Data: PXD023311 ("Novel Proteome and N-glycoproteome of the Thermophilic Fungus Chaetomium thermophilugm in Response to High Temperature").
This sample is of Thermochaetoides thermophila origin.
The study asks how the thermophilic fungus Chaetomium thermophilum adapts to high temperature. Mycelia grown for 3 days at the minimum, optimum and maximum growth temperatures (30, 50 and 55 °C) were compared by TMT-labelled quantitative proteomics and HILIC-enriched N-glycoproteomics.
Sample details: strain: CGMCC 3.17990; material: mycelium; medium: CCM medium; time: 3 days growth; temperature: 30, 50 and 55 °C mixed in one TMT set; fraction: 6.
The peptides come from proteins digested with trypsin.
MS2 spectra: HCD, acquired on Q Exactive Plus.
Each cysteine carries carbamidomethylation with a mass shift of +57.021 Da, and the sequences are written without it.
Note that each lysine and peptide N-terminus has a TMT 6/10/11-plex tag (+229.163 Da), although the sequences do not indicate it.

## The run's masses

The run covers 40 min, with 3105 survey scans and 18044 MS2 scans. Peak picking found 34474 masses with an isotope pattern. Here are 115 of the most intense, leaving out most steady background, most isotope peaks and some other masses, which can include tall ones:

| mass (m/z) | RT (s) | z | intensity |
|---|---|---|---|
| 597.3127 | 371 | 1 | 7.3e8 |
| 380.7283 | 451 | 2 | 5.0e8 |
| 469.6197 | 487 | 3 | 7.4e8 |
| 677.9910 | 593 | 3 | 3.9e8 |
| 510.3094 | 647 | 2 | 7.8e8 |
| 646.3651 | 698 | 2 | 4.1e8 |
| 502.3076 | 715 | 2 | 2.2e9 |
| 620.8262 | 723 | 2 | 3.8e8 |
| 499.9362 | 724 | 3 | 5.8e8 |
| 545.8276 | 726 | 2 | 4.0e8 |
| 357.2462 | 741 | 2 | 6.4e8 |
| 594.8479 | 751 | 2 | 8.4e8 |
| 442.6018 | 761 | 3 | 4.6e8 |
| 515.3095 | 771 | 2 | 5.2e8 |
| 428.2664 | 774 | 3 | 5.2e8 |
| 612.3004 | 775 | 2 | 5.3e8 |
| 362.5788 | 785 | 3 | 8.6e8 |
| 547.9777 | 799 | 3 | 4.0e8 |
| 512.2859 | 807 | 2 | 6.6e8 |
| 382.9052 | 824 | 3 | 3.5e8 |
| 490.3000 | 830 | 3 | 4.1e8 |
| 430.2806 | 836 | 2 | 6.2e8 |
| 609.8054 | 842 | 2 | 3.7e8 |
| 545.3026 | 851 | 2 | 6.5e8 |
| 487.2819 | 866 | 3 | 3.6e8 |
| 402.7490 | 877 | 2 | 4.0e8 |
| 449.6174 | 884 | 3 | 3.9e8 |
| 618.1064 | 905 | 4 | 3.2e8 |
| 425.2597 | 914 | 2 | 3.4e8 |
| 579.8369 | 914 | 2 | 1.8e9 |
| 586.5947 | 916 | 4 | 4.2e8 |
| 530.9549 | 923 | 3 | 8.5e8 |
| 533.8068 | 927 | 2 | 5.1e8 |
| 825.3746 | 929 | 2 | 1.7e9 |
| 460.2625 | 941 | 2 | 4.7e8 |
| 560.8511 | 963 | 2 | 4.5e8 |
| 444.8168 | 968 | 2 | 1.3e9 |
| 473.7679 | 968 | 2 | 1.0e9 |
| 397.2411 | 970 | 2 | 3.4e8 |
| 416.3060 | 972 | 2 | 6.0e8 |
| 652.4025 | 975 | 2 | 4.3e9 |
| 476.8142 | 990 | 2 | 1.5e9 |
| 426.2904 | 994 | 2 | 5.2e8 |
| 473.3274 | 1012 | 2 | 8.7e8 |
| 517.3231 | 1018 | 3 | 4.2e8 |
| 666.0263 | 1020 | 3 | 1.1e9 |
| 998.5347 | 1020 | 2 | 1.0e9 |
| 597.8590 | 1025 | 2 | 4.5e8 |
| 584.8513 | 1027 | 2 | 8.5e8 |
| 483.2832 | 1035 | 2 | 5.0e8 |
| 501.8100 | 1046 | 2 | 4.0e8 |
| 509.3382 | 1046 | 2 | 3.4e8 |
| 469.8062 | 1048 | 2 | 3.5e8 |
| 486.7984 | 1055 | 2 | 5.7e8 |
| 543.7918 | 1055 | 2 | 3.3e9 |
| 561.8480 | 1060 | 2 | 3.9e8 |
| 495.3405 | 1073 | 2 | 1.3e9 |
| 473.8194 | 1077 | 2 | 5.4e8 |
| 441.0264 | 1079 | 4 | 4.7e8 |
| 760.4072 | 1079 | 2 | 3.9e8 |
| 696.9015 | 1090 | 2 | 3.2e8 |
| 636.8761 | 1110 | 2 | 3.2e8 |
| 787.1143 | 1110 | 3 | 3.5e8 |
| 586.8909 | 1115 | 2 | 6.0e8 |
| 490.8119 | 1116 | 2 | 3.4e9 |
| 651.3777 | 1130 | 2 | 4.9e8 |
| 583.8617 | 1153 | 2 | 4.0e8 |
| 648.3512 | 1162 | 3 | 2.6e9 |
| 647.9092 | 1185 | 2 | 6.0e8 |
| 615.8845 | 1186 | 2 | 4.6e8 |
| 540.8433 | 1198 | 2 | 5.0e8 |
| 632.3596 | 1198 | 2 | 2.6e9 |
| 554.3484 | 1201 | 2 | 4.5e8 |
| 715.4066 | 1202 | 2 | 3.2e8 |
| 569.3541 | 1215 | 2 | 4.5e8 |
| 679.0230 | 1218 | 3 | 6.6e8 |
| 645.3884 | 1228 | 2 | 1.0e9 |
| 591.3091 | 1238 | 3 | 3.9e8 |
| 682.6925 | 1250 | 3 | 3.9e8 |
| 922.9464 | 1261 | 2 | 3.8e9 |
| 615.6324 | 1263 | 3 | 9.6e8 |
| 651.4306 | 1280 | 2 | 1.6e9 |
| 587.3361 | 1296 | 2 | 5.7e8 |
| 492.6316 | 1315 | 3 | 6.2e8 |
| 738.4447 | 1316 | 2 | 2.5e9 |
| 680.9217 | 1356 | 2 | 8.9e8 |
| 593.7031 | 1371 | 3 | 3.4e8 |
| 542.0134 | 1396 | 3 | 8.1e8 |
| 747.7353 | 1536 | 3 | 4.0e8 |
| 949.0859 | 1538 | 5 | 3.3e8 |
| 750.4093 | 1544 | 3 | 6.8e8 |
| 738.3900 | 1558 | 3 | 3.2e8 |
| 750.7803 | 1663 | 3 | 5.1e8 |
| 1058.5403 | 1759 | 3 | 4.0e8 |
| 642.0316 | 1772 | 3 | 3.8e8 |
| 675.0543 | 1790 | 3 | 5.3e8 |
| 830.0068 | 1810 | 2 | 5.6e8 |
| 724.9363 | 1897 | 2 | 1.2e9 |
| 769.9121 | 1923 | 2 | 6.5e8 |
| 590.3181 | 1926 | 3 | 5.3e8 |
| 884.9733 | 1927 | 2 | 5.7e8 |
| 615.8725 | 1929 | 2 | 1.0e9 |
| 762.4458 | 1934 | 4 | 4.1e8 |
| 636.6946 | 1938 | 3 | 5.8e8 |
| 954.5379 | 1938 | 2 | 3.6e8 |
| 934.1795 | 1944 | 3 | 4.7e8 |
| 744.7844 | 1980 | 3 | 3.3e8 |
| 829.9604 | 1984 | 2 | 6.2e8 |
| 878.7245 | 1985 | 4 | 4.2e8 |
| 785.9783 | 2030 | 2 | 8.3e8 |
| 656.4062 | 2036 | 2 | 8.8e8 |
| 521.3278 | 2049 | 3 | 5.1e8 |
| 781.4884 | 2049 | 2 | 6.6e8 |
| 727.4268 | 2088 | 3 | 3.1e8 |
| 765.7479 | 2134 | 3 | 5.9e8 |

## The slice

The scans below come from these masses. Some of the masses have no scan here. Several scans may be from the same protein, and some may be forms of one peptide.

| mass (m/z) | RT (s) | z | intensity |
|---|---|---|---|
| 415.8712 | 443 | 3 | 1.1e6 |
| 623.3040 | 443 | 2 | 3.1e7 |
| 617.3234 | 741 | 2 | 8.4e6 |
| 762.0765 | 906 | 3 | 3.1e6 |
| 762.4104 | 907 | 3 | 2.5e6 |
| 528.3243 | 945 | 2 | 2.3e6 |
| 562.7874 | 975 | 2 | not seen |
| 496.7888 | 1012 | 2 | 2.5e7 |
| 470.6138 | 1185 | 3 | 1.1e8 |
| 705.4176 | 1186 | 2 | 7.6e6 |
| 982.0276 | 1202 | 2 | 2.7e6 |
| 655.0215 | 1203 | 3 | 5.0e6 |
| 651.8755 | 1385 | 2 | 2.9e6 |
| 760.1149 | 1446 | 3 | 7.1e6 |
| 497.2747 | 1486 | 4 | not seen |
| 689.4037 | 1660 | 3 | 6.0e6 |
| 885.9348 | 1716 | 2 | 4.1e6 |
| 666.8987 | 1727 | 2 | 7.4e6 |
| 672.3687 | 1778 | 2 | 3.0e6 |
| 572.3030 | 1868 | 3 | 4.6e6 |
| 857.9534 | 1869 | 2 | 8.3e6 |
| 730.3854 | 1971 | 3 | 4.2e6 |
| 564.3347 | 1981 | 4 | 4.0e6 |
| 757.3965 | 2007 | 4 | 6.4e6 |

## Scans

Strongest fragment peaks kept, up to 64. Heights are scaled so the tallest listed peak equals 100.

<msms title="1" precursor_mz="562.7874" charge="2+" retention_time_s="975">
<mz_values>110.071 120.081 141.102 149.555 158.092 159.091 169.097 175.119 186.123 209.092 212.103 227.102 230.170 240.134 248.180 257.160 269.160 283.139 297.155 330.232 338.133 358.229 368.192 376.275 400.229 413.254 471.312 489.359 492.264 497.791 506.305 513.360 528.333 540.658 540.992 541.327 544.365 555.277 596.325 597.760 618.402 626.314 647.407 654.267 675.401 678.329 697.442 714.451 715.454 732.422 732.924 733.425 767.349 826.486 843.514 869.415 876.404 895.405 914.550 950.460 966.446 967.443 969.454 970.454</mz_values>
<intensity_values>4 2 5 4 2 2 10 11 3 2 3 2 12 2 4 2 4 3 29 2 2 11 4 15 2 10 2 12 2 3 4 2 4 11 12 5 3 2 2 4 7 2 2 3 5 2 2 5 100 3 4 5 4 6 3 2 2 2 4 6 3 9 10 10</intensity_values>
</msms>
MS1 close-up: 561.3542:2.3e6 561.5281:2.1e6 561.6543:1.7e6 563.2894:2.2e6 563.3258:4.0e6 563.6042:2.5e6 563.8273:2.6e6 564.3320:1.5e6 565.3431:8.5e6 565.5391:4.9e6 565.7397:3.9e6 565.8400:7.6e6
First choice: QLGFCDR 90%
Protein: Pyrimidine-specific carbamoyl phosphate synthase-aspartate carbamoyl transferase (CTHT_0032600, G0S583, Chaetomium thermophilum)
Fragment ions:
* 120.081 = Imm-F
* 158.092 = y1-NH3
* 175.119 = y1
* 230.170 = tag ion
* 330.232 = a1
* 358.229 = b1
* 471.312 = b2
* 528.333 = b3
* 647.407 = a4
* 654.267 = y5
* 675.401 = b4
* 767.349 = y6
* 950.460 = b6

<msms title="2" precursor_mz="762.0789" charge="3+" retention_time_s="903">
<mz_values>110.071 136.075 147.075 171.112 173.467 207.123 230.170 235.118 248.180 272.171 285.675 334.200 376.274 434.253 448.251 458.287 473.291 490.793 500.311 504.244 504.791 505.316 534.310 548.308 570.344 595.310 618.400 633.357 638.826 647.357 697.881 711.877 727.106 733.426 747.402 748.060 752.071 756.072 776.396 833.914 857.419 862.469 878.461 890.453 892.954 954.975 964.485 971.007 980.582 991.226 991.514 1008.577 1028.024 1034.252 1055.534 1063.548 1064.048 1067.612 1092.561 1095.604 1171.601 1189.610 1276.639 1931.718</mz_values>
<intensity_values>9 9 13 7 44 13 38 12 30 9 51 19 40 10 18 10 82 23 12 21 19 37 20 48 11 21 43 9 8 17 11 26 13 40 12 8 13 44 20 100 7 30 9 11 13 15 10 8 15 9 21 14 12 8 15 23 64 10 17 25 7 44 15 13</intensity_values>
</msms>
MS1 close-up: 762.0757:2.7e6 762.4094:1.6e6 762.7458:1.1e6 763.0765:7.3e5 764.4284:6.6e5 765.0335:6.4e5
First choice: NRPPNSISPTEEDLEK 99%
Protein: Putative rho guanyl-nucleotide exchange factor (CTHT_0036870, G0S7M6, Chaetomium thermophilum)
Fragment ions:
* 230.170 = tag ion
* 376.274 = y1
* 448.251 = b6++
* 500.311 = b2
* 504.791 = b7++
* 505.316 = y2
* 548.308 = b8++
* 595.310 = y8++
* 618.400 = y3
* 638.826 = y9++
* 647.357 = b10++
* 711.877 = b11++
* 733.426 = y4
* 756.072 = precursor-H2O+++
* 776.396 = b12++
* 833.914 = b13++
* 862.469 = y5
* 878.461 = b6-NH3
* 890.453 = b14++
* 892.954 = y14++
* 954.975 = b15++
* 971.007 = y15++
* 980.582 = a7
* 991.514 = y6
* 1008.577 = b7
* 1067.612 = a8
* 1092.561 = y7
* 1095.604 = b8
* 1171.601 = y8-H2O
* 1189.610 = y8
* 1276.639 = y9

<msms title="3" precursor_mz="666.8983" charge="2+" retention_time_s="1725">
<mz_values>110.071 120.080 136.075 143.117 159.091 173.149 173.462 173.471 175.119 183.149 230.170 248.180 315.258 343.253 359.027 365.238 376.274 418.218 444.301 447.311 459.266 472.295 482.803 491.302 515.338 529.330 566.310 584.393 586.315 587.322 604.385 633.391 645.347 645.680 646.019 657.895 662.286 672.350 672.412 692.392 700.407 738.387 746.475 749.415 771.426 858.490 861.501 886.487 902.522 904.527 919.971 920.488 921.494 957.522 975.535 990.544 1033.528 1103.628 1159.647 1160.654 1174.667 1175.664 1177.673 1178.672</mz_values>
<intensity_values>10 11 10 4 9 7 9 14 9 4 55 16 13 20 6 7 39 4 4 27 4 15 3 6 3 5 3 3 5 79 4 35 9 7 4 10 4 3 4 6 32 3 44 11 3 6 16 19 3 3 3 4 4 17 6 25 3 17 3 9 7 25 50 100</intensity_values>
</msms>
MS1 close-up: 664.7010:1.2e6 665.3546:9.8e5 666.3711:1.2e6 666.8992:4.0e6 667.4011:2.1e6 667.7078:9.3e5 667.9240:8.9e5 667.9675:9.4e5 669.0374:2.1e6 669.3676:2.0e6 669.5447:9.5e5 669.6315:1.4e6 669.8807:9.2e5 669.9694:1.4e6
First choice: LEDIWAK 99%
Protein: Hydrolase-like protein (CTHT_0010860, G0S0Q4, Chaetomium thermophilum)
Fragment ions:
* 159.091 = Imm-W
* 230.170 = tag ion
* 315.258 = a1
* 343.253 = b1
* 376.274 = y1
* 444.301 = a2
* 447.311 = y2
* 472.295 = b2
* 587.322 = b3
* 633.391 = y3
* 657.895 = precursor-H2O++
* 672.412 = a4
* 700.407 = b4
* 746.475 = y4
* 858.490 = a5
* 861.501 = y5
* 886.487 = b5
* 957.522 = b6
* 990.544 = y6

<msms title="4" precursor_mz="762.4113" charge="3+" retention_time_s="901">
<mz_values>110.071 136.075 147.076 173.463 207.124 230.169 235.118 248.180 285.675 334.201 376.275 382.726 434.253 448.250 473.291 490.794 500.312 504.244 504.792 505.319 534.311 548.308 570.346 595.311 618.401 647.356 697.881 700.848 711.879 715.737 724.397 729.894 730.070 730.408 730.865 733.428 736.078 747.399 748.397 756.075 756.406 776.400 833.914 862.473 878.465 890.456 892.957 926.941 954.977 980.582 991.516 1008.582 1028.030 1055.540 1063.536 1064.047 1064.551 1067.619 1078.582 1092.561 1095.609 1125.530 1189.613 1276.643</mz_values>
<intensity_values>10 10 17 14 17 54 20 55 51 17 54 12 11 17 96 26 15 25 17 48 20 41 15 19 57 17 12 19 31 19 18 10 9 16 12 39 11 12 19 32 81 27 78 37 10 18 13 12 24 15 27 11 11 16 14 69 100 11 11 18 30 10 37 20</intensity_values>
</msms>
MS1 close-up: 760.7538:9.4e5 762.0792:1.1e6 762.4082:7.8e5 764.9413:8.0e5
First choice: NRPPNSISPTEEDLEK at M+1 99%
Protein: Putative rho guanyl-nucleotide exchange factor (CTHT_0036870, G0S7M6, Chaetomium thermophilum)
Fragment ions:
* 230.169 = tag ion
* 376.275 = y1
* 448.250 = b6++
* 500.312 = b2
* 504.792 = b7++
* 505.319 = y2
* 548.308 = b8++
* 595.311 = y8++
* 618.401 = y3
* 647.356 = b10++
* 711.879 = b11++
* 733.428 = y4
* 756.075 = precursor-H2O+++
* 756.406 = precursor-NH3+++
* 776.400 = b12++
* 833.914 = b13++
* 862.473 = y5
* 878.465 = b6-NH3
* 890.456 = b14++
* 892.957 = y14++
* 954.977 = b15++
* 980.582 = a7
* 991.516 = y6
* 1008.582 = b7
* 1067.619 = a8
* 1078.582 = b8-NH3
* 1092.561 = y7
* 1095.609 = b8
* 1189.613 = y8
* 1276.643 = y9

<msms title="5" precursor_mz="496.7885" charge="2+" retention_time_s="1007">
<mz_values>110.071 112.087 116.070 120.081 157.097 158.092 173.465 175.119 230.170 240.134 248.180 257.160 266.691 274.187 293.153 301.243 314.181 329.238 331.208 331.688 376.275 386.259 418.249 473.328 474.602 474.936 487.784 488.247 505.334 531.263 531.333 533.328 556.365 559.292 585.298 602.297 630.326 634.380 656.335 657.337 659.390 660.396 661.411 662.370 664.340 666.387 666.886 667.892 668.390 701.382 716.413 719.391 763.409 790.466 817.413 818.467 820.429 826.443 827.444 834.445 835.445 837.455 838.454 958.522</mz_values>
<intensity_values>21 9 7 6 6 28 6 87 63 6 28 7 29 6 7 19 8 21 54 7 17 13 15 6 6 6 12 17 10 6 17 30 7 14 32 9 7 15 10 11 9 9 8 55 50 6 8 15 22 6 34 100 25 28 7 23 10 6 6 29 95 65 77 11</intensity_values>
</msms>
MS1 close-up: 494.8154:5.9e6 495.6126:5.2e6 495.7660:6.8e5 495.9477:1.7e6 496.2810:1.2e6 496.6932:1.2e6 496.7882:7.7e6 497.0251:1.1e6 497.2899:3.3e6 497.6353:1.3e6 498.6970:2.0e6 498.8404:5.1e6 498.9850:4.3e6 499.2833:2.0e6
First choice: VGFEGVR 99%
Protein: 2',3'-cyclic-nucleotide 3'-phosphodiesterase (CTHT_0044820, G0S975, Chaetomium thermophilum)
Fragment ions:
* 112.087 = Imm-R-NH3
* 120.081 = Imm-F
* 158.092 = y1-NH3
* 175.119 = y1
* 230.170 = tag ion
* 257.160 = y2-NH3
* 274.187 = y2
* 301.243 = a1
* 314.181 = y3-NH3
* 329.238 = b1
* 331.208 = y3
* 386.259 = b2
* 487.784 = precursor-H2O++
* 505.334 = a3
* 533.328 = b3
* 634.380 = a4
* 662.370 = b4
* 664.340 = y6
* 701.382 = b5-H2O
* 719.391 = b5
* 790.466 = a6
* 818.467 = b6

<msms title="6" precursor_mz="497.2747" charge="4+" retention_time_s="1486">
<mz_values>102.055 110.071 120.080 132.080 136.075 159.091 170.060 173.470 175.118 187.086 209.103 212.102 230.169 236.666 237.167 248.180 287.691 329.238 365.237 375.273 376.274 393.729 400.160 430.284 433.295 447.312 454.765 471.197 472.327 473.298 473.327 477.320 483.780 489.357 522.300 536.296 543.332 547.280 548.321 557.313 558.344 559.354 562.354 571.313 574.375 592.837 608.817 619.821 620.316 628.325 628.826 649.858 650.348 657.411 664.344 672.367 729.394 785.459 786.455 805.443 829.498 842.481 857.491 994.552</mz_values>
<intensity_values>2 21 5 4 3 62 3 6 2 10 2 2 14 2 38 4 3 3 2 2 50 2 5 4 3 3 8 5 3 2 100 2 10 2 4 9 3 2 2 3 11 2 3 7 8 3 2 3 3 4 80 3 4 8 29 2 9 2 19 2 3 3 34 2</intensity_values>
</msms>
First choice: VTQVEAHFDAWPK 99%
Protein: Pyrimidine-specific carbamoyl phosphate synthase-aspartate carbamoyl transferase (CTHT_0032600, G0S583, Chaetomium thermophilum)
Fragment ions:
* 102.055 = Imm-E
* 110.071 = Imm-H
* 120.080 = Imm-F
* 159.091 = Imm-W
* 209.103 = internal AH
* 230.169 = tag ion
* 237.167 = y2++
* 329.238 = b1
* 376.274 = y1
* 400.160 = internal HFD
* 430.284 = b2
* 471.197 = internal AHFD
* 473.327 = y2
* 558.344 = b3
* 571.313 = b8++
* 619.821 = b9-H2O++
* 620.316 = b9-NH3++
* 628.826 = b9++
* 657.411 = b4
* 664.344 = b10++
* 786.455 = b5
* 829.498 = a6
* 857.491 = b6
* 994.552 = b7

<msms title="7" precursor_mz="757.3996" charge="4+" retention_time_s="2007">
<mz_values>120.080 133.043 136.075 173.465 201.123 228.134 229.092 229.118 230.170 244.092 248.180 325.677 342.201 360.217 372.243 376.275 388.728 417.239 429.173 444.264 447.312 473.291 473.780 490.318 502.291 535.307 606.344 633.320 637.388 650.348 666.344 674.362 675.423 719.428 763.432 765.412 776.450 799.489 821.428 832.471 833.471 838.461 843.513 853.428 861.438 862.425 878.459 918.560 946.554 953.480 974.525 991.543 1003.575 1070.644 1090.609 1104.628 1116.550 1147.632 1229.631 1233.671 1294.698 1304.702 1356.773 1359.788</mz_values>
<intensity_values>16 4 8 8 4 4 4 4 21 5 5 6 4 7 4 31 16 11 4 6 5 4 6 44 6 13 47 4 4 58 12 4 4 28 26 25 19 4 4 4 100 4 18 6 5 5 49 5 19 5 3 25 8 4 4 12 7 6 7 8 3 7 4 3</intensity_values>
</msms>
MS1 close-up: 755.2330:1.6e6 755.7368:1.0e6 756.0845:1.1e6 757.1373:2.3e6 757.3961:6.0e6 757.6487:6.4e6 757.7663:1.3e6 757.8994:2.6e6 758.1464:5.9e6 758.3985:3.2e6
First choice: AAYALGGLGSGFANNEAELLDLCNK 90%
Protein: Pyrimidine-specific carbamoyl phosphate synthase-aspartate carbamoyl transferase (CTHT_0032600, G0S583, Chaetomium thermophilum)
Fragment ions:
* 120.080 = Imm-F
* 133.043 = Imm-C(cam)
* 136.075 = Imm-Y
* 201.123 = internal LD-CO
* 228.134 = internal LGG
* 229.092 = internal NN
* 229.118 = internal LD
* 230.170 = tag ion
* 244.092 = internal NE
* 325.677 = y3++
* 342.201 = internal LLD
* 372.243 = b2
* 376.275 = y1
* 429.173 = internal ANNE
* 473.291 = y2-NH3
* 490.318 = y2
* 535.307 = b3
* 606.344 = b4
* 633.320 = y3-NH3
* 650.348 = y3
* 719.428 = b5
* 763.432 = y4
* 776.450 = b6
* 833.471 = b7
* 861.438 = y5-NH3
* 878.459 = y5
* 918.560 = a8
* 946.554 = b8
* 974.525 = y6-NH3
* 991.543 = y6
* 1003.575 = b9
* 1090.609 = b10
* 1104.628 = y7
* 1147.632 = b11
* 1233.671 = y8
* 1294.698 = b12
* 1304.702 = y9

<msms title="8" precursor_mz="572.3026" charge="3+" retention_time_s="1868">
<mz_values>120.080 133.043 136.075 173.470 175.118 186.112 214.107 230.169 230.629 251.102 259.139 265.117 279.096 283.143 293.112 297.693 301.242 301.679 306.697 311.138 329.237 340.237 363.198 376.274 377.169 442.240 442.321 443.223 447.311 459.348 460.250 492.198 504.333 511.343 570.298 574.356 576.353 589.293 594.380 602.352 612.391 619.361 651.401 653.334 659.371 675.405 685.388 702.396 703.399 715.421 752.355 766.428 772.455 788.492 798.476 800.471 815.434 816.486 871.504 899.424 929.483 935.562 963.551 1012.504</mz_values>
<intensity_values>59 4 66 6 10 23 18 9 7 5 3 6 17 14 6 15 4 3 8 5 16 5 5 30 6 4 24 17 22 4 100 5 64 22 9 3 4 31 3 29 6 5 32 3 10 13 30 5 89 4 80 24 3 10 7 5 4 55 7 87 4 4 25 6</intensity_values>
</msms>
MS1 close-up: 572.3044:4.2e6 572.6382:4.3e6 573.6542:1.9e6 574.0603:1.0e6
First choice: VLCTLFYEPSTR 99%
Protein: Pyrimidine-specific carbamoyl phosphate synthase-aspartate carbamoyl transferase (CTHT_0032600, G0S583, Chaetomium thermophilum)
Fragment ions:
* 120.080 = Imm-F
* 133.043 = Imm-C(cam)
* 136.075 = Imm-Y
* 175.118 = y1
* 230.169 = tag ion
* 230.629 = y4++
* 259.139 = y2-NH3
* 265.117 = internal YE-CO
* 283.143 = internal FY-CO
* 293.112 = internal YE
* 301.242 = a1
* 311.138 = internal FY
* 329.237 = b1
* 363.198 = y3
* 442.240 = y4-H2O
* 442.321 = b2
* 443.223 = y4-NH3
* 460.250 = y4
* 574.356 = a3
* 589.293 = y5
* 602.352 = b3
* 675.405 = a4
* 685.388 = b4-H2O
* 703.399 = b4
* 752.355 = y6
* 788.492 = a5
* 798.476 = b5-H2O
* 816.486 = b5
* 899.424 = y7
* 935.562 = a6
* 963.551 = b6
* 1012.504 = y8

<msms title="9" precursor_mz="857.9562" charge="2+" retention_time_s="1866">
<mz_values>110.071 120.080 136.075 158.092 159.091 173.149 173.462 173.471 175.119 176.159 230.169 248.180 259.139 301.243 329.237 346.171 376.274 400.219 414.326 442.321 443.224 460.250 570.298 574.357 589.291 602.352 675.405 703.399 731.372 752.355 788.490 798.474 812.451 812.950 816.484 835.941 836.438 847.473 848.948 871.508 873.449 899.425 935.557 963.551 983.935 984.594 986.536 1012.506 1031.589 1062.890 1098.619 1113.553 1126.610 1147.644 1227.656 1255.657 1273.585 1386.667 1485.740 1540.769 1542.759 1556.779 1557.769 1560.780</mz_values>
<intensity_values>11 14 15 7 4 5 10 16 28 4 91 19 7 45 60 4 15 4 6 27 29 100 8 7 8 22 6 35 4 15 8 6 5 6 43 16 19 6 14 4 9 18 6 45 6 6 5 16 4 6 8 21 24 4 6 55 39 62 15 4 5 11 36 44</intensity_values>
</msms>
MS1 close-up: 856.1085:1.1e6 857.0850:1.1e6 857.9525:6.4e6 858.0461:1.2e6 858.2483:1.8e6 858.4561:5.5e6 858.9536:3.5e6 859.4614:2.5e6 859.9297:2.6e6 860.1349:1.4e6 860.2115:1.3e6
Same neutral mass as scan 8, at another charge and at about the same time. The peaks in common include that scan's b5, b6, y1, y4, y5, y6, y7 and y8.
First choice: VLCTLFYEPSTR 99%
Protein: Pyrimidine-specific carbamoyl phosphate synthase-aspartate carbamoyl transferase (CTHT_0032600, G0S583, Chaetomium thermophilum)
Fragment ions:
* 120.080 = Imm-F
* 136.075 = Imm-Y
* 158.092 = y1-NH3
* 175.119 = y1
* 230.169 = tag ion
* 259.139 = y2-NH3
* 301.243 = a1
* 329.237 = b1
* 346.171 = y3-NH3
* 414.326 = a2
* 442.321 = b2
* 443.224 = y4-NH3
* 460.250 = y4
* 574.357 = a3
* 589.291 = y5
* 602.352 = b3
* 675.405 = a4
* 703.399 = b4
* 752.355 = y6
* 788.490 = a5
* 798.474 = b5-H2O
* 816.484 = b5
* 848.948 = precursor-H2O++
* 899.425 = y7
* 935.557 = a6
* 963.551 = b6
* 1012.506 = y8
* 1098.619 = a7
* 1113.553 = y9
* 1126.610 = b7
* 1227.656 = a8
* 1255.657 = b8
* 1273.585 = y10
* 1386.667 = y11

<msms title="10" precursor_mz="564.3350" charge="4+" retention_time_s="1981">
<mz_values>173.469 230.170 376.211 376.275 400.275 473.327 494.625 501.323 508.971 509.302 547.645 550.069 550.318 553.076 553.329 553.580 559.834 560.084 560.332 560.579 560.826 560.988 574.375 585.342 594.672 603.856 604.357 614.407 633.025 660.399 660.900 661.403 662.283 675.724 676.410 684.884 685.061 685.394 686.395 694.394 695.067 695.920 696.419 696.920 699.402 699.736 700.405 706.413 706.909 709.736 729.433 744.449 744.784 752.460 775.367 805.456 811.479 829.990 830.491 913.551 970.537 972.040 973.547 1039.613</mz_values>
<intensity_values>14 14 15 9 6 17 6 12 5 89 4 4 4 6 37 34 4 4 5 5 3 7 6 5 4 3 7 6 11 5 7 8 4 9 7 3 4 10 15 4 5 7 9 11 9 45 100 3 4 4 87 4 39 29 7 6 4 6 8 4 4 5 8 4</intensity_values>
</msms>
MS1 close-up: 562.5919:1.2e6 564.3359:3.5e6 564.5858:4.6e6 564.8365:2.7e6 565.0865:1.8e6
First choice: no peptide assigned

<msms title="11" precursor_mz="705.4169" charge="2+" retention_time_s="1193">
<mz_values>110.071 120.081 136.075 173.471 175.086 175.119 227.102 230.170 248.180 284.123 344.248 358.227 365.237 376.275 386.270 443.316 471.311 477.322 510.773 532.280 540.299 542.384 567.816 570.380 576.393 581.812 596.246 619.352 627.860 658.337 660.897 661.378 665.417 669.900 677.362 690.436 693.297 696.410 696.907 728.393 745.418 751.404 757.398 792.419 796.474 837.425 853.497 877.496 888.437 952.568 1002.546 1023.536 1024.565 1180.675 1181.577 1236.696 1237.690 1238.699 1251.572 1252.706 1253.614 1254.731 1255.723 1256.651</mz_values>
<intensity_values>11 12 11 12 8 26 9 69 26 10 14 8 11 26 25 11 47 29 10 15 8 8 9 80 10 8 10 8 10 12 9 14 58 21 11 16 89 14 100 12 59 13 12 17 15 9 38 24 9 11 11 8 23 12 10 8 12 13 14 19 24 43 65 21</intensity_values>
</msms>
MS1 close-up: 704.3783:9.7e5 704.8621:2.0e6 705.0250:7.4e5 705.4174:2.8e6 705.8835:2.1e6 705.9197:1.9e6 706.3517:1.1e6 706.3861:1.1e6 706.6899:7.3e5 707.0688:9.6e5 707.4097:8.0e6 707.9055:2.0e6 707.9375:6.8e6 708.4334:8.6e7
First choice: RFPDAFKA 95%
Protein: 60S ribosomal protein L10-like protein (CTHT_0063830, G0SEI1, Chaetomium thermophilum)
Fragment ions:
* 120.081 = Imm-F
* 230.170 = tag ion
* 284.123 = internal PDA
* 386.270 = b1
* 660.897 = b7++
* 665.417 = y4
* 696.410 = precursor-H2O++
* 696.907 = precursor-NH3++
* 728.393 = b4-NH3
* 745.418 = b4
* 877.496 = y6
* 1024.565 = y7

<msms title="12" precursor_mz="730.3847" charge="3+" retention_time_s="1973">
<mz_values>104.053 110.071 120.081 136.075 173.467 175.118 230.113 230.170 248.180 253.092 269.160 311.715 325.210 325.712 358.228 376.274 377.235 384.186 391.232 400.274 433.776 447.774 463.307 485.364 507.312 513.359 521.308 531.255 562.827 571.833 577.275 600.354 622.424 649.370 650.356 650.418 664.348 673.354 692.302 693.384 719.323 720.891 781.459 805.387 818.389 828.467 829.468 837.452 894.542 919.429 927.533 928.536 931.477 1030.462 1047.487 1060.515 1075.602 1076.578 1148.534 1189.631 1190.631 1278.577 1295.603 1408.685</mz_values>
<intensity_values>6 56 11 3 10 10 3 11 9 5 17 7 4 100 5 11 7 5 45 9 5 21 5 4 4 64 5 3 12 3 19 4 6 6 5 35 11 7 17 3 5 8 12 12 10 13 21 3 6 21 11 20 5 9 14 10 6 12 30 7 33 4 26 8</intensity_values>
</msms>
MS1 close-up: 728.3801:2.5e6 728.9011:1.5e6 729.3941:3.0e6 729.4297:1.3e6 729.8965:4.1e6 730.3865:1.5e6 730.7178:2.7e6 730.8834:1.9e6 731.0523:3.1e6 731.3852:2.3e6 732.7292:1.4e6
First choice: GLLHMLFTQNIDCLER 99%
Protein: Histone deacetylase-like protein (CTHT_0004190, G0RZU2, Chaetomium thermophilum)
Fragment ions:
* 104.053 = Imm-M
* 110.071 = Imm-H
* 120.081 = Imm-F
* 175.118 = y1
* 230.113 = internal TQ
* 230.170 = tag ion
* 325.712 = b4++
* 391.232 = b5++
* 400.274 = b2
* 447.774 = b6++
* 485.364 = a3
* 513.359 = b3
* 521.308 = b7++
* 562.827 = b8-H2O++
* 571.833 = b8++
* 577.275 = y4
* 622.424 = a4
* 650.418 = b4
* 692.302 = y5
* 781.459 = b5
* 805.387 = y6
* 894.542 = b6
* 919.429 = y7
* 1030.462 = y8-NH3
* 1047.487 = y8
* 1148.534 = y9
* 1278.577 = y10-NH3
* 1295.603 = y10
* 1408.685 = y11

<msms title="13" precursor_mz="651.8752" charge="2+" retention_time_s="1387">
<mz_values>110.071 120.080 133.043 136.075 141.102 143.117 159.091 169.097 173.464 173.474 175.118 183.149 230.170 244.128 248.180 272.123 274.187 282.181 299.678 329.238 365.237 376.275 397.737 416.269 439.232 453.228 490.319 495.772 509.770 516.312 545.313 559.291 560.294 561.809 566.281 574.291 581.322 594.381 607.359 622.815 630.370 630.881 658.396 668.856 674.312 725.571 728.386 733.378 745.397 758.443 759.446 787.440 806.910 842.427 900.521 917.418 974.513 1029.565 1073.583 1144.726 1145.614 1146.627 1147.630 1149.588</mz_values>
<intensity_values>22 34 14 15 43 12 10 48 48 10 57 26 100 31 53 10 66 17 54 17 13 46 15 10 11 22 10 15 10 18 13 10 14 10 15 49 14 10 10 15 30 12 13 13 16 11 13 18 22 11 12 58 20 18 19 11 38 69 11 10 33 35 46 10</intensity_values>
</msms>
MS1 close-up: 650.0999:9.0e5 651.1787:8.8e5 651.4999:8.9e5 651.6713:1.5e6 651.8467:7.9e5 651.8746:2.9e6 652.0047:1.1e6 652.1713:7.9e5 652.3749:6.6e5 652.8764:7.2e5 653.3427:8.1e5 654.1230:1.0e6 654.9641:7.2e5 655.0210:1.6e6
First choice: VSELEIEVR 99%
Protein: Protein MLP1 homolog (MLP1, G0SA56, Chaetomium thermophilum)
Fragment ions:
* 175.118 = y1
* 230.170 = tag ion
* 274.187 = y2
* 329.238 = b1
* 416.269 = b2
* 516.312 = y4
* 545.313 = b3
* 658.396 = b4
* 758.443 = y6
* 759.446 = a5
* 787.440 = b5
* 900.521 = b6
* 974.513 = y8
* 1029.565 = b7

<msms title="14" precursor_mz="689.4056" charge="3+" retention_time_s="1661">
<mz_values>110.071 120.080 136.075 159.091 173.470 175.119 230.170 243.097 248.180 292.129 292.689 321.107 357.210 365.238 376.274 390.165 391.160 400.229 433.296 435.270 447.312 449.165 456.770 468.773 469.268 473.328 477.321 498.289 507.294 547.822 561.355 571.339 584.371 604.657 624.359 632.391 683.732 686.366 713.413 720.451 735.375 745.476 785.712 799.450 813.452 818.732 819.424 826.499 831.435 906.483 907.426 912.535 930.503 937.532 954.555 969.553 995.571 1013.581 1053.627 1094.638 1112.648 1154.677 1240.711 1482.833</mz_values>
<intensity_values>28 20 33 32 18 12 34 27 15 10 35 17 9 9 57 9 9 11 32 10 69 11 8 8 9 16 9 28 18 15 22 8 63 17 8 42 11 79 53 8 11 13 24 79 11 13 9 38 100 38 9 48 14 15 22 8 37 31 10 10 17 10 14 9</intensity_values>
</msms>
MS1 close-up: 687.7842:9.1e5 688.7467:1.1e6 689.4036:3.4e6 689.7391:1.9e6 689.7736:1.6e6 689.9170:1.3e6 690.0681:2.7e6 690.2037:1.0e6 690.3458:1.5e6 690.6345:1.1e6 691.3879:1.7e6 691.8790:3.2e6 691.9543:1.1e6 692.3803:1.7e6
First choice: NNLDLLTVQLEHAK 99%
Protein: Protein MLP1 homolog (MLP1, G0SA56, Chaetomium thermophilum)
Fragment ions:
* 110.071 = Imm-H
* 230.170 = tag ion
* 292.689 = y3++
* 357.210 = y4++
* 376.274 = y1
* 447.312 = y2
* 468.773 = y6-H2O++
* 469.268 = y6-NH3++
* 571.339 = b3
* 584.371 = y3
* 683.732 = precursor-NH3+++
* 686.366 = b4
* 713.413 = y4
* 799.450 = b5
* 826.499 = y5
* 912.535 = b6
* 937.532 = y6-NH3
* 954.555 = y6
* 995.571 = b7-H2O
* 1013.581 = b7
* 1053.627 = y7
* 1094.638 = b8-H2O
* 1112.648 = b8
* 1154.677 = y8
* 1240.711 = b9
* 1482.833 = b11

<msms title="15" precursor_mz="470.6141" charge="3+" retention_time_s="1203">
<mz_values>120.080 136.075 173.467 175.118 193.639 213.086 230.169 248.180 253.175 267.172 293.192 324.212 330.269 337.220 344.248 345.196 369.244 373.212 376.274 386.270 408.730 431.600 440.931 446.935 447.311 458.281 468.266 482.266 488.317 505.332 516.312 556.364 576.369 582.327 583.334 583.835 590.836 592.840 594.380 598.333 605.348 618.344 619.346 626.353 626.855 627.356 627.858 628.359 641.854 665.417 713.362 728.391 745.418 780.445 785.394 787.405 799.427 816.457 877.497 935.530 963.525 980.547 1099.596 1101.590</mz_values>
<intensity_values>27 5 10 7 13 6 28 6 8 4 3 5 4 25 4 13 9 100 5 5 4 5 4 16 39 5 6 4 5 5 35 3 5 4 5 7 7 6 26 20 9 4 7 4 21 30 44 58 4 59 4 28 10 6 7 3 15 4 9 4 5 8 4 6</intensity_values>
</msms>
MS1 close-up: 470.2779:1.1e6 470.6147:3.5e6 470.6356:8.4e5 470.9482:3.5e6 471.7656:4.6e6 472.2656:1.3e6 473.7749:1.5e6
Same neutral mass as scan 11, at another charge and at about the same time. The peaks in common include scan 11's b1, b4, y4 and y6.
First choice: RFPDAFKA 99%
Protein: 60S ribosomal protein L10-like protein (CTHT_0063830, G0SEI1, Chaetomium thermophilum)
Fragment ions:
* 120.080 = Imm-F
* 193.639 = b1++
* 213.086 = internal PD
* 230.169 = tag ion
* 267.172 = b2++
* 373.212 = b4++
* 386.270 = b1
* 408.730 = b5++
* 447.311 = y2
* 482.266 = b6++
* 505.332 = internal FK
* 516.312 = b2-NH3
* 576.369 = y3-H2O
* 594.380 = y3
* 665.417 = y4
* 728.391 = b4-NH3
* 745.418 = b4
* 780.445 = y5
* 799.427 = b5-NH3
* 816.457 = b5
* 877.497 = y6
* 935.530 = a6
* 963.525 = b6

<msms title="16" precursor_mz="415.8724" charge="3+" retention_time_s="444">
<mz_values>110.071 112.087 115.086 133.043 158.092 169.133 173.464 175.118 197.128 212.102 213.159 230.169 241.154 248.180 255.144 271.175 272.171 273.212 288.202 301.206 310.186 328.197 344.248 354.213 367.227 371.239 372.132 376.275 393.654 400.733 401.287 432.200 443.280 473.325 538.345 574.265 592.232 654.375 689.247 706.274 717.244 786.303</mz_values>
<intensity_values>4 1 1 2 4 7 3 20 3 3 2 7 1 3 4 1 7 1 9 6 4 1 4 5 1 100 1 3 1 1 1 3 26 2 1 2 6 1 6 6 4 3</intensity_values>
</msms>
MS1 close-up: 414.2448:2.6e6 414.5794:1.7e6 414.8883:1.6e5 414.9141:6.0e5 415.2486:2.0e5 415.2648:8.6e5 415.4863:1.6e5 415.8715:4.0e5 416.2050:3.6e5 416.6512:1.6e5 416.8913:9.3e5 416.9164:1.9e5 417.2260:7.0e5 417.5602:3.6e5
First choice: AAAPNCCPR 99%
Protein: Putative heat shock protein (CTHT_0021290, G0S8C8, Chaetomium thermophilum)
Fragment ions:
* 112.087 = Imm-R-NH3
* 133.043 = Imm-C(cam)
* 158.092 = y1-NH3
* 175.118 = y1
* 230.169 = tag ion
* 255.144 = y2-NH3
* 272.171 = y2
* 273.212 = a1
* 301.206 = b1
* 344.248 = a2
* 372.132 = internal PNC
* 393.654 = y6-NH3++
* 432.200 = y3
* 443.280 = b3
* 592.232 = y4
* 654.375 = b5
* 689.247 = y5-NH3
* 706.274 = y5
* 786.303 = y6-NH3

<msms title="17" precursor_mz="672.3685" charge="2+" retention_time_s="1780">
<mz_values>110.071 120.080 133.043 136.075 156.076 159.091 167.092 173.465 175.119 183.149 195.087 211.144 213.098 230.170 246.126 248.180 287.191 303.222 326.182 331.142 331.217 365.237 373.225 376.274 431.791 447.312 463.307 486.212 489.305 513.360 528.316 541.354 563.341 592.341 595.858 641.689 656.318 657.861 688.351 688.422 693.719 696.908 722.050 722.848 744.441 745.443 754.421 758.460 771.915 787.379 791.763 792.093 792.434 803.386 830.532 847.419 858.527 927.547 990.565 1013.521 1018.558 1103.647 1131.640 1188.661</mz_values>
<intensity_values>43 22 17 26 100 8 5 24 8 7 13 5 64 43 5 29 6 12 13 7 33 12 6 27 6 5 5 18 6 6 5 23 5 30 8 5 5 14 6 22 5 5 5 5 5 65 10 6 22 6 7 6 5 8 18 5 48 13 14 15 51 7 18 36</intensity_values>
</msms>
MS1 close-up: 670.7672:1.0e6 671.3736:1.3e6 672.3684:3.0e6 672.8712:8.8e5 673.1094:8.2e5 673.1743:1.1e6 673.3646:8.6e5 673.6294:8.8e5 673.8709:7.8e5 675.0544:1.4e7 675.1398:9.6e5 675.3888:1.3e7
First choice: TPIFGICLGH 99%
Protein: Pyrimidine-specific carbamoyl phosphate synthase-aspartate carbamoyl transferase (CTHT_0032600, G0S583, Chaetomium thermophilum)
Fragment ions:
* 110.071 = Imm-H
* 120.080 = Imm-F
* 133.043 = Imm-C(cam)
* 156.076 = y1
* 183.149 = internal PI-CO
* 195.087 = y2-H2O
* 211.144 = internal PI
* 213.098 = y2
* 230.170 = tag ion
* 303.222 = a1
* 326.182 = y3
* 331.142 = internal GIC
* 331.217 = b1
* 486.212 = y4
* 513.360 = a3
* 528.316 = internal PIFGI
* 541.354 = b3
* 656.318 = y6
* 688.351 = internal PIFGIC
* 688.422 = b4
* 745.443 = b5
* 803.386 = y7
* 830.532 = a6
* 858.527 = b6
* 990.565 = a7
* 1013.521 = y9
* 1018.558 = b7
* 1103.647 = a8
* 1131.640 = b8
* 1188.661 = b9

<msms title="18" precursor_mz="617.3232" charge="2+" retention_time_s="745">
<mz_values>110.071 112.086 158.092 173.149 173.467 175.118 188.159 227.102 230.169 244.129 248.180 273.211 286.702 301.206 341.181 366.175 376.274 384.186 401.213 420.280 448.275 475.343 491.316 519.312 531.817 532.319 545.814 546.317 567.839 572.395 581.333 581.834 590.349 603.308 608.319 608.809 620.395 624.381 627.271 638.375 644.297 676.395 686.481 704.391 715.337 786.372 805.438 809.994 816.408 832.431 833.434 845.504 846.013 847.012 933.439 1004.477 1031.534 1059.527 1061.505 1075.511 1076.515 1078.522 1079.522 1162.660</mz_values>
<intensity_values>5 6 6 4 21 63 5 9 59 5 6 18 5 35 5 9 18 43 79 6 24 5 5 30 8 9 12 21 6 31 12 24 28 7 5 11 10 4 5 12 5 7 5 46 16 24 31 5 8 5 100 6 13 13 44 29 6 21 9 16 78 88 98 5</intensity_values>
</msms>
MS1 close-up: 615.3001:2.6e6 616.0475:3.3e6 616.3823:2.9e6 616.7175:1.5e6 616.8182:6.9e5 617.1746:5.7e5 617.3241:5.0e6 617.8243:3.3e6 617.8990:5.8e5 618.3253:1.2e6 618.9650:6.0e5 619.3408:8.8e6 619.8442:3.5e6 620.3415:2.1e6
First choice: AFAANEPER 99%
Protein: Putative mitochondrial 40s ribosomal protein (CTHT_0014780, G0S1T8, Chaetomium thermophilum)
Fragment ions:
* 112.086 = Imm-R-NH3
* 158.092 = y1-NH3
* 175.118 = y1
* 227.102 = internal EP
* 230.169 = tag ion
* 273.211 = a1
* 301.206 = b1
* 384.186 = y3-NH3
* 401.213 = y3
* 420.280 = a2
* 448.275 = b2
* 491.316 = a3
* 519.312 = b3
* 590.349 = b4
* 608.319 = precursor-H2O++
* 608.809 = precursor-NH3++
* 627.271 = y5-NH3
* 644.297 = y5
* 676.395 = a5
* 704.391 = b5
* 715.337 = y6
* 786.372 = y7
* 805.438 = a6
* 816.408 = b6-NH3
* 833.434 = b6
* 933.439 = y8
* 1031.534 = a8
* 1059.527 = b8

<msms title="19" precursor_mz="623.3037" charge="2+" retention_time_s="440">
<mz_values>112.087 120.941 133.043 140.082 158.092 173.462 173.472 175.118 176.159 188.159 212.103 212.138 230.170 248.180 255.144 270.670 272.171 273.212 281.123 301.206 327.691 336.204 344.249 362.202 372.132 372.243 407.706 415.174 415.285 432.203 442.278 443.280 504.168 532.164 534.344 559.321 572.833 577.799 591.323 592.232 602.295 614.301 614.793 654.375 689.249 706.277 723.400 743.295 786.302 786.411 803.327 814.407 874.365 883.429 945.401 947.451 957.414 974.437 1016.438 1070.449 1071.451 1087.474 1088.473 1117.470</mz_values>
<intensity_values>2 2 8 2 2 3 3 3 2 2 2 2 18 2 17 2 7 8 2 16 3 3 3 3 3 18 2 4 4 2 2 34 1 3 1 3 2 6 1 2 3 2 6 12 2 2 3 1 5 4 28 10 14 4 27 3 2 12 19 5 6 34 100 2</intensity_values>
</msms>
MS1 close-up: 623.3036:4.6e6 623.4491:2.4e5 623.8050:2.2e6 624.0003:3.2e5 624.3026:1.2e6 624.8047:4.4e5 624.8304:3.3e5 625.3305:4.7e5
The same neutral mass as scan 16, in a different charge state and at about the same time. The peaks in common include scan 16's b1, b3, b5, y1, y2, y3, y4 and y5.
First choice: AAAPNCCPR 99%
Protein: Putative heat shock protein (CTHT_0021290, G0S8C8, Chaetomium thermophilum)
Fragment ions:
* 112.087 = Imm-R-NH3
* 133.043 = Imm-C(cam)
* 158.092 = y1-NH3
* 175.118 = y1
* 212.103 = internal PN
* 230.170 = tag ion
* 255.144 = y2-NH3
* 272.171 = y2
* 273.212 = a1
* 301.206 = b1
* 344.249 = a2
* 372.132 = internal PNC
* 372.243 = b2
* 415.174 = y3-NH3
* 415.285 = a3
* 432.203 = y3
* 443.280 = b3
* 532.164 = internal PNCC
* 592.232 = y4
* 614.301 = precursor-H2O++
* 614.793 = precursor-NH3++
* 654.375 = b5
* 689.249 = y5-NH3
* 706.277 = y5
* 786.302 = y6-NH3
* 786.411 = a6
* 803.327 = y6
* 814.407 = b6
* 874.365 = y7
* 945.401 = y8
* 957.414 = b7-NH3
* 974.437 = b7

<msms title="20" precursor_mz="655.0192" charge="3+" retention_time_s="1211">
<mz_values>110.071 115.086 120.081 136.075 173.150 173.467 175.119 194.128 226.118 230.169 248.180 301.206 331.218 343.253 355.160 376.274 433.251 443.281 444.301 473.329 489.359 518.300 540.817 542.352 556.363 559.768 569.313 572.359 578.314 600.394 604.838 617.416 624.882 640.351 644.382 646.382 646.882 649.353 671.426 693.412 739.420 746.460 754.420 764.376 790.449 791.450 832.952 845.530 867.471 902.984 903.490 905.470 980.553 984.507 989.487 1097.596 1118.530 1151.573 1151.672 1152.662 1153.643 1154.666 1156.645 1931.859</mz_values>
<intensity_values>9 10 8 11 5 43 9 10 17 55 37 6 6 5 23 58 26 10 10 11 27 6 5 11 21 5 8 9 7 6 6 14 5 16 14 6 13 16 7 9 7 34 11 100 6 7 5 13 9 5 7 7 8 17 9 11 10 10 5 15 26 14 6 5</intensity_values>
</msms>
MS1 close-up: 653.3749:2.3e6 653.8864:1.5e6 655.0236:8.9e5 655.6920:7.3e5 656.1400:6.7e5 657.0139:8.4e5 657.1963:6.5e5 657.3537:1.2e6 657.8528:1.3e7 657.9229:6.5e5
First choice: YGQADPQEVEQLK 99%
Protein: Protein MLP1 homolog (MLP1, G0SA56, Chaetomium thermophilum)
Fragment ions:
* 136.075 = Imm-Y
* 230.169 = tag ion
* 355.160 = internal PQE
* 376.274 = y1
* 489.359 = y2
* 578.314 = b3
* 600.394 = y3-NH3
* 617.416 = y3
* 649.353 = b4
* 746.460 = y4
* 764.376 = b5
* 845.530 = y5
* 989.487 = b7
* 1118.530 = b8

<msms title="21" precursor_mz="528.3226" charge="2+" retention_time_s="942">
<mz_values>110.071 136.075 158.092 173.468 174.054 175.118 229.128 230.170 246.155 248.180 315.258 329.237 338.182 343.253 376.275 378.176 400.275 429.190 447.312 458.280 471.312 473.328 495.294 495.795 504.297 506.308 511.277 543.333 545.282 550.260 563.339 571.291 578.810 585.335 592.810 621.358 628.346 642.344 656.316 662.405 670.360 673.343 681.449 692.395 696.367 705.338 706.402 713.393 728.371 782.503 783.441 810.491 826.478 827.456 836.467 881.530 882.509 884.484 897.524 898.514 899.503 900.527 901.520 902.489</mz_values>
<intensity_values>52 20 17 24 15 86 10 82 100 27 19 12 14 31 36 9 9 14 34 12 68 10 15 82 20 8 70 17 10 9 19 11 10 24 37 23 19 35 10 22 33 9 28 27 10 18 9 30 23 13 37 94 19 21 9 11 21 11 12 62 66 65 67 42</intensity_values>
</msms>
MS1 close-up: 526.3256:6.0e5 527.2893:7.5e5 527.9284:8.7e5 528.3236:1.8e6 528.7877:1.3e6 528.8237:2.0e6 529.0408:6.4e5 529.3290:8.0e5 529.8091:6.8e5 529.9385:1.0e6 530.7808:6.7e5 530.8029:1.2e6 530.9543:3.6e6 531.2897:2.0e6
First choice: IQPLEAR 95%
Protein: Protein MLP1 homolog (MLP1, G0SA56, Chaetomium thermophilum)
Fragment ions:
* 158.092 = y1-NH3
* 175.118 = y1
* 229.128 = y2-NH3
* 230.170 = tag ion
* 246.155 = y2
* 315.258 = a1
* 343.253 = b1
* 471.312 = b2
* 585.335 = y5
* 681.449 = b4
* 696.367 = y6-NH3
* 713.393 = y6
* 810.491 = b5
* 881.530 = b6

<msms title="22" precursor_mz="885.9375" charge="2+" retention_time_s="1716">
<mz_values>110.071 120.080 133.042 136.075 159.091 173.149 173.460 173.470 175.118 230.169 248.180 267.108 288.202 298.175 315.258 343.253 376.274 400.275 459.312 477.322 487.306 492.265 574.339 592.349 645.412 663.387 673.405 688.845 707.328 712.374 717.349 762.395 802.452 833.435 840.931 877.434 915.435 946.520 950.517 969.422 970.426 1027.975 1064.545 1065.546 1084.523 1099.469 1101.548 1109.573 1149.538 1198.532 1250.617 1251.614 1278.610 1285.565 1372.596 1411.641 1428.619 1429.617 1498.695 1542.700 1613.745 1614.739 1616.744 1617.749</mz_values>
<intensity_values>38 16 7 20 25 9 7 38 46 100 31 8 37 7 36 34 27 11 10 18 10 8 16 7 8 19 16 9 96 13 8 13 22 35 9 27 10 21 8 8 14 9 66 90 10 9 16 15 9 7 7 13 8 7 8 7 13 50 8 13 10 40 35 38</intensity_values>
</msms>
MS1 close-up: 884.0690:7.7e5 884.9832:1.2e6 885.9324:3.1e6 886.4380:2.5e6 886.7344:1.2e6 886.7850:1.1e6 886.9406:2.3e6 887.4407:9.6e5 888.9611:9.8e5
First choice: IGSSVEFDWCSVR 99%
Protein: Pyrimidine-specific carbamoyl phosphate synthase-aspartate carbamoyl transferase (CTHT_0032600, G0S583, Chaetomium thermophilum)
Fragment ions:
* 120.080 = Imm-F
* 133.042 = Imm-C(cam)
* 159.091 = Imm-W
* 175.118 = y1
* 230.169 = tag ion
* 315.258 = a1
* 343.253 = b1
* 400.275 = b2
* 459.312 = a3
* 487.306 = b3
* 574.339 = b4
* 645.412 = a5
* 673.405 = b5
* 707.328 = y5
* 802.452 = b6
* 969.422 = y7
* 1064.545 = b8
* 1250.617 = b9
* 1428.619 = y12

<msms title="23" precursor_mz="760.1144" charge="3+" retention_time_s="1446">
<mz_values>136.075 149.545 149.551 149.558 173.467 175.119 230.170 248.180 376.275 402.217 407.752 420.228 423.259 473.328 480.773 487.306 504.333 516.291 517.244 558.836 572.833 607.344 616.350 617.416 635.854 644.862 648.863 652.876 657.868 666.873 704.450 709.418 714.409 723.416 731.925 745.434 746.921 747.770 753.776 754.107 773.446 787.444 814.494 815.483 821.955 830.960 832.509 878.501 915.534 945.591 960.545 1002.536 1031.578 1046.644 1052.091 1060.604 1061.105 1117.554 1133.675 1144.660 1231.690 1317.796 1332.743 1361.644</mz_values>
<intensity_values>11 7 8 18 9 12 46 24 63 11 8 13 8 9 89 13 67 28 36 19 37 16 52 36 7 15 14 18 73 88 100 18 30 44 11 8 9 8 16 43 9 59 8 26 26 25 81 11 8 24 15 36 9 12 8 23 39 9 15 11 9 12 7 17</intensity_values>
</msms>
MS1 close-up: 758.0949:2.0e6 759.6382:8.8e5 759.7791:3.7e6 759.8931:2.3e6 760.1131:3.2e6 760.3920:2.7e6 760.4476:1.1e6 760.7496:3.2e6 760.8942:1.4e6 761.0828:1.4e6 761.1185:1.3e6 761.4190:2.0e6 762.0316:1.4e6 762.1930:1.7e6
First choice: EKEDALSTIQSLQK at M+1 99%
Protein: Protein MLP1 homolog (MLP1, G0SA56, Chaetomium thermophilum)
Fragment ions:
* 230.170 = tag ion
* 376.275 = y1
* 407.752 = y5-H2O++
* 423.259 = b3++
* 480.773 = b4++
* 487.306 = y2-NH3
* 504.333 = y2
* 516.291 = b5++
* 572.833 = b6++
* 607.344 = b7-H2O++
* 616.350 = b7++
* 617.416 = y3
* 657.868 = b8-H2O++
* 666.873 = b8++
* 704.450 = y4
* 714.409 = b9-H2O++
* 723.416 = b9++
* 753.776 = precursor-H2O+++
* 754.107 = precursor-NH3+++
* 787.444 = b10++
* 814.494 = y5-H2O
* 815.483 = y5-NH3
* 821.955 = b11-H2O++
* 830.960 = b11++
* 832.509 = y5
* 878.501 = b12-H2O++
* 945.591 = y6
* 960.545 = b4
* 1031.578 = b5
* 1046.644 = y7
* 1133.675 = y8
* 1144.660 = b6
* 1231.690 = b7
* 1317.796 = y10
* 1332.743 = b8

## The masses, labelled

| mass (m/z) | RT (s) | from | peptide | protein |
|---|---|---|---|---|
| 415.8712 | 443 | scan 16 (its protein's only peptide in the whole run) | AAAPNCCPR | Putative heat shock protein (G0S8C8) (rests on one peptide) |
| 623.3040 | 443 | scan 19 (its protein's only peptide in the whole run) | AAAPNCCPR | Putative heat shock protein (G0S8C8) (rests on one peptide) |
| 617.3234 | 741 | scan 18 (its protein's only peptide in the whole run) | AFAANEPER | Putative mitochondrial 40s ribosomal protein (G0S1T8) (rests on one peptide) |
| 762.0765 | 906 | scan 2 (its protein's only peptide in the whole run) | NRPPNSISPTEEDLEK | Putative rho guanyl-nucleotide exchange factor (G0S7M6) (rests on one peptide) |
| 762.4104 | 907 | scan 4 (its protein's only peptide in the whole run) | NRPPNSISPTEEDLEK at M+1 | Putative rho guanyl-nucleotide exchange factor (G0S7M6) (rests on one peptide) |
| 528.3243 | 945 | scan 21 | IQPLEAR | MLP1 |
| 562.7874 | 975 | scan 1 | QLGFCDR | Pyrimidine-specific carbamoyl phosphate synthase-aspartate carbamoyl transferase (G0S583) |
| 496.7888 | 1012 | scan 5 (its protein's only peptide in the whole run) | VGFEGVR | 2',3'-cyclic-nucleotide 3'-phosphodiesterase (G0S975) (rests on one peptide) |
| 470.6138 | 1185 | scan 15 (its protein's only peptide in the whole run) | RFPDAFKA | 60S ribosomal protein L10-like protein (G0SEI1) (rests on one peptide) |
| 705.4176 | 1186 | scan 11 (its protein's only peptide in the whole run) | RFPDAFKA | 60S ribosomal protein L10-like protein (G0SEI1) (rests on one peptide) |
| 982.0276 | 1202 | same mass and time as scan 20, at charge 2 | YGQADPQEVEQLK | MLP1 |
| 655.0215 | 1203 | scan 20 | YGQADPQEVEQLK | MLP1 |
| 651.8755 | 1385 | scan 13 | VSELEIEVR | MLP1 |
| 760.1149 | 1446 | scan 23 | EKEDALSTIQSLQK at M+1 | MLP1 |
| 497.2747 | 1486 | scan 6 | VTQVEAHFDAWPK | Pyrimidine-specific carbamoyl phosphate synthase-aspartate carbamoyl transferase (G0S583) |
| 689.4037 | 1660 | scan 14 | NNLDLLTVQLEHAK | MLP1 |
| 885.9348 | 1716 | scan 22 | IGSSVEFDWCSVR | Pyrimidine-specific carbamoyl phosphate synthase-aspartate carbamoyl transferase (G0S583) |
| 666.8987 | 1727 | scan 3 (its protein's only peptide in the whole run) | LEDIWAK | Hydrolase-like protein (G0S0Q4) (rests on one peptide) |
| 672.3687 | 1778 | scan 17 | TPIFGICLGH | Pyrimidine-specific carbamoyl phosphate synthase-aspartate carbamoyl transferase (G0S583) |
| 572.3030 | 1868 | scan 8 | VLCTLFYEPSTR | Pyrimidine-specific carbamoyl phosphate synthase-aspartate carbamoyl transferase (G0S583) |
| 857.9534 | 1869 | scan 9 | VLCTLFYEPSTR | Pyrimidine-specific carbamoyl phosphate synthase-aspartate carbamoyl transferase (G0S583) |
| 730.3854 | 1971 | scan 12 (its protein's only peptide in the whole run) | GLLHMLFTQNIDCLER | Histone deacetylase-like protein (G0RZU2) (rests on one peptide) |
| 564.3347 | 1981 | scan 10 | unassigned | - |
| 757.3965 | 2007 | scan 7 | AAYALGGLGSGFANNEAELLDLCNK | Pyrimidine-specific carbamoyl phosphate synthase-aspartate carbamoyl transferase (G0S583) |

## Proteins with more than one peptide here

- Scans 1, 6, 7, 8, 9, 17 and 22: 6 peptides of Pyrimidine-specific carbamoyl phosphate synthase-aspartate carbamoyl transferase (CTHT_0032600, G0S583, Chaetomium thermophilum). These scans cover residues 311-320, 616-640, 932-938, 1009-1021, 1630-1642 and 1993-2004 of its 2253 residues.
- Scans 13, 14, 20, 21 and 23: 5 peptides of Protein MLP1 homolog (MLP1, G0SA56, Chaetomium thermophilum). These scans cover residues 234-247, 920-928, 972-985, 1333-1339 and 1375-1387 of its 2085 residues.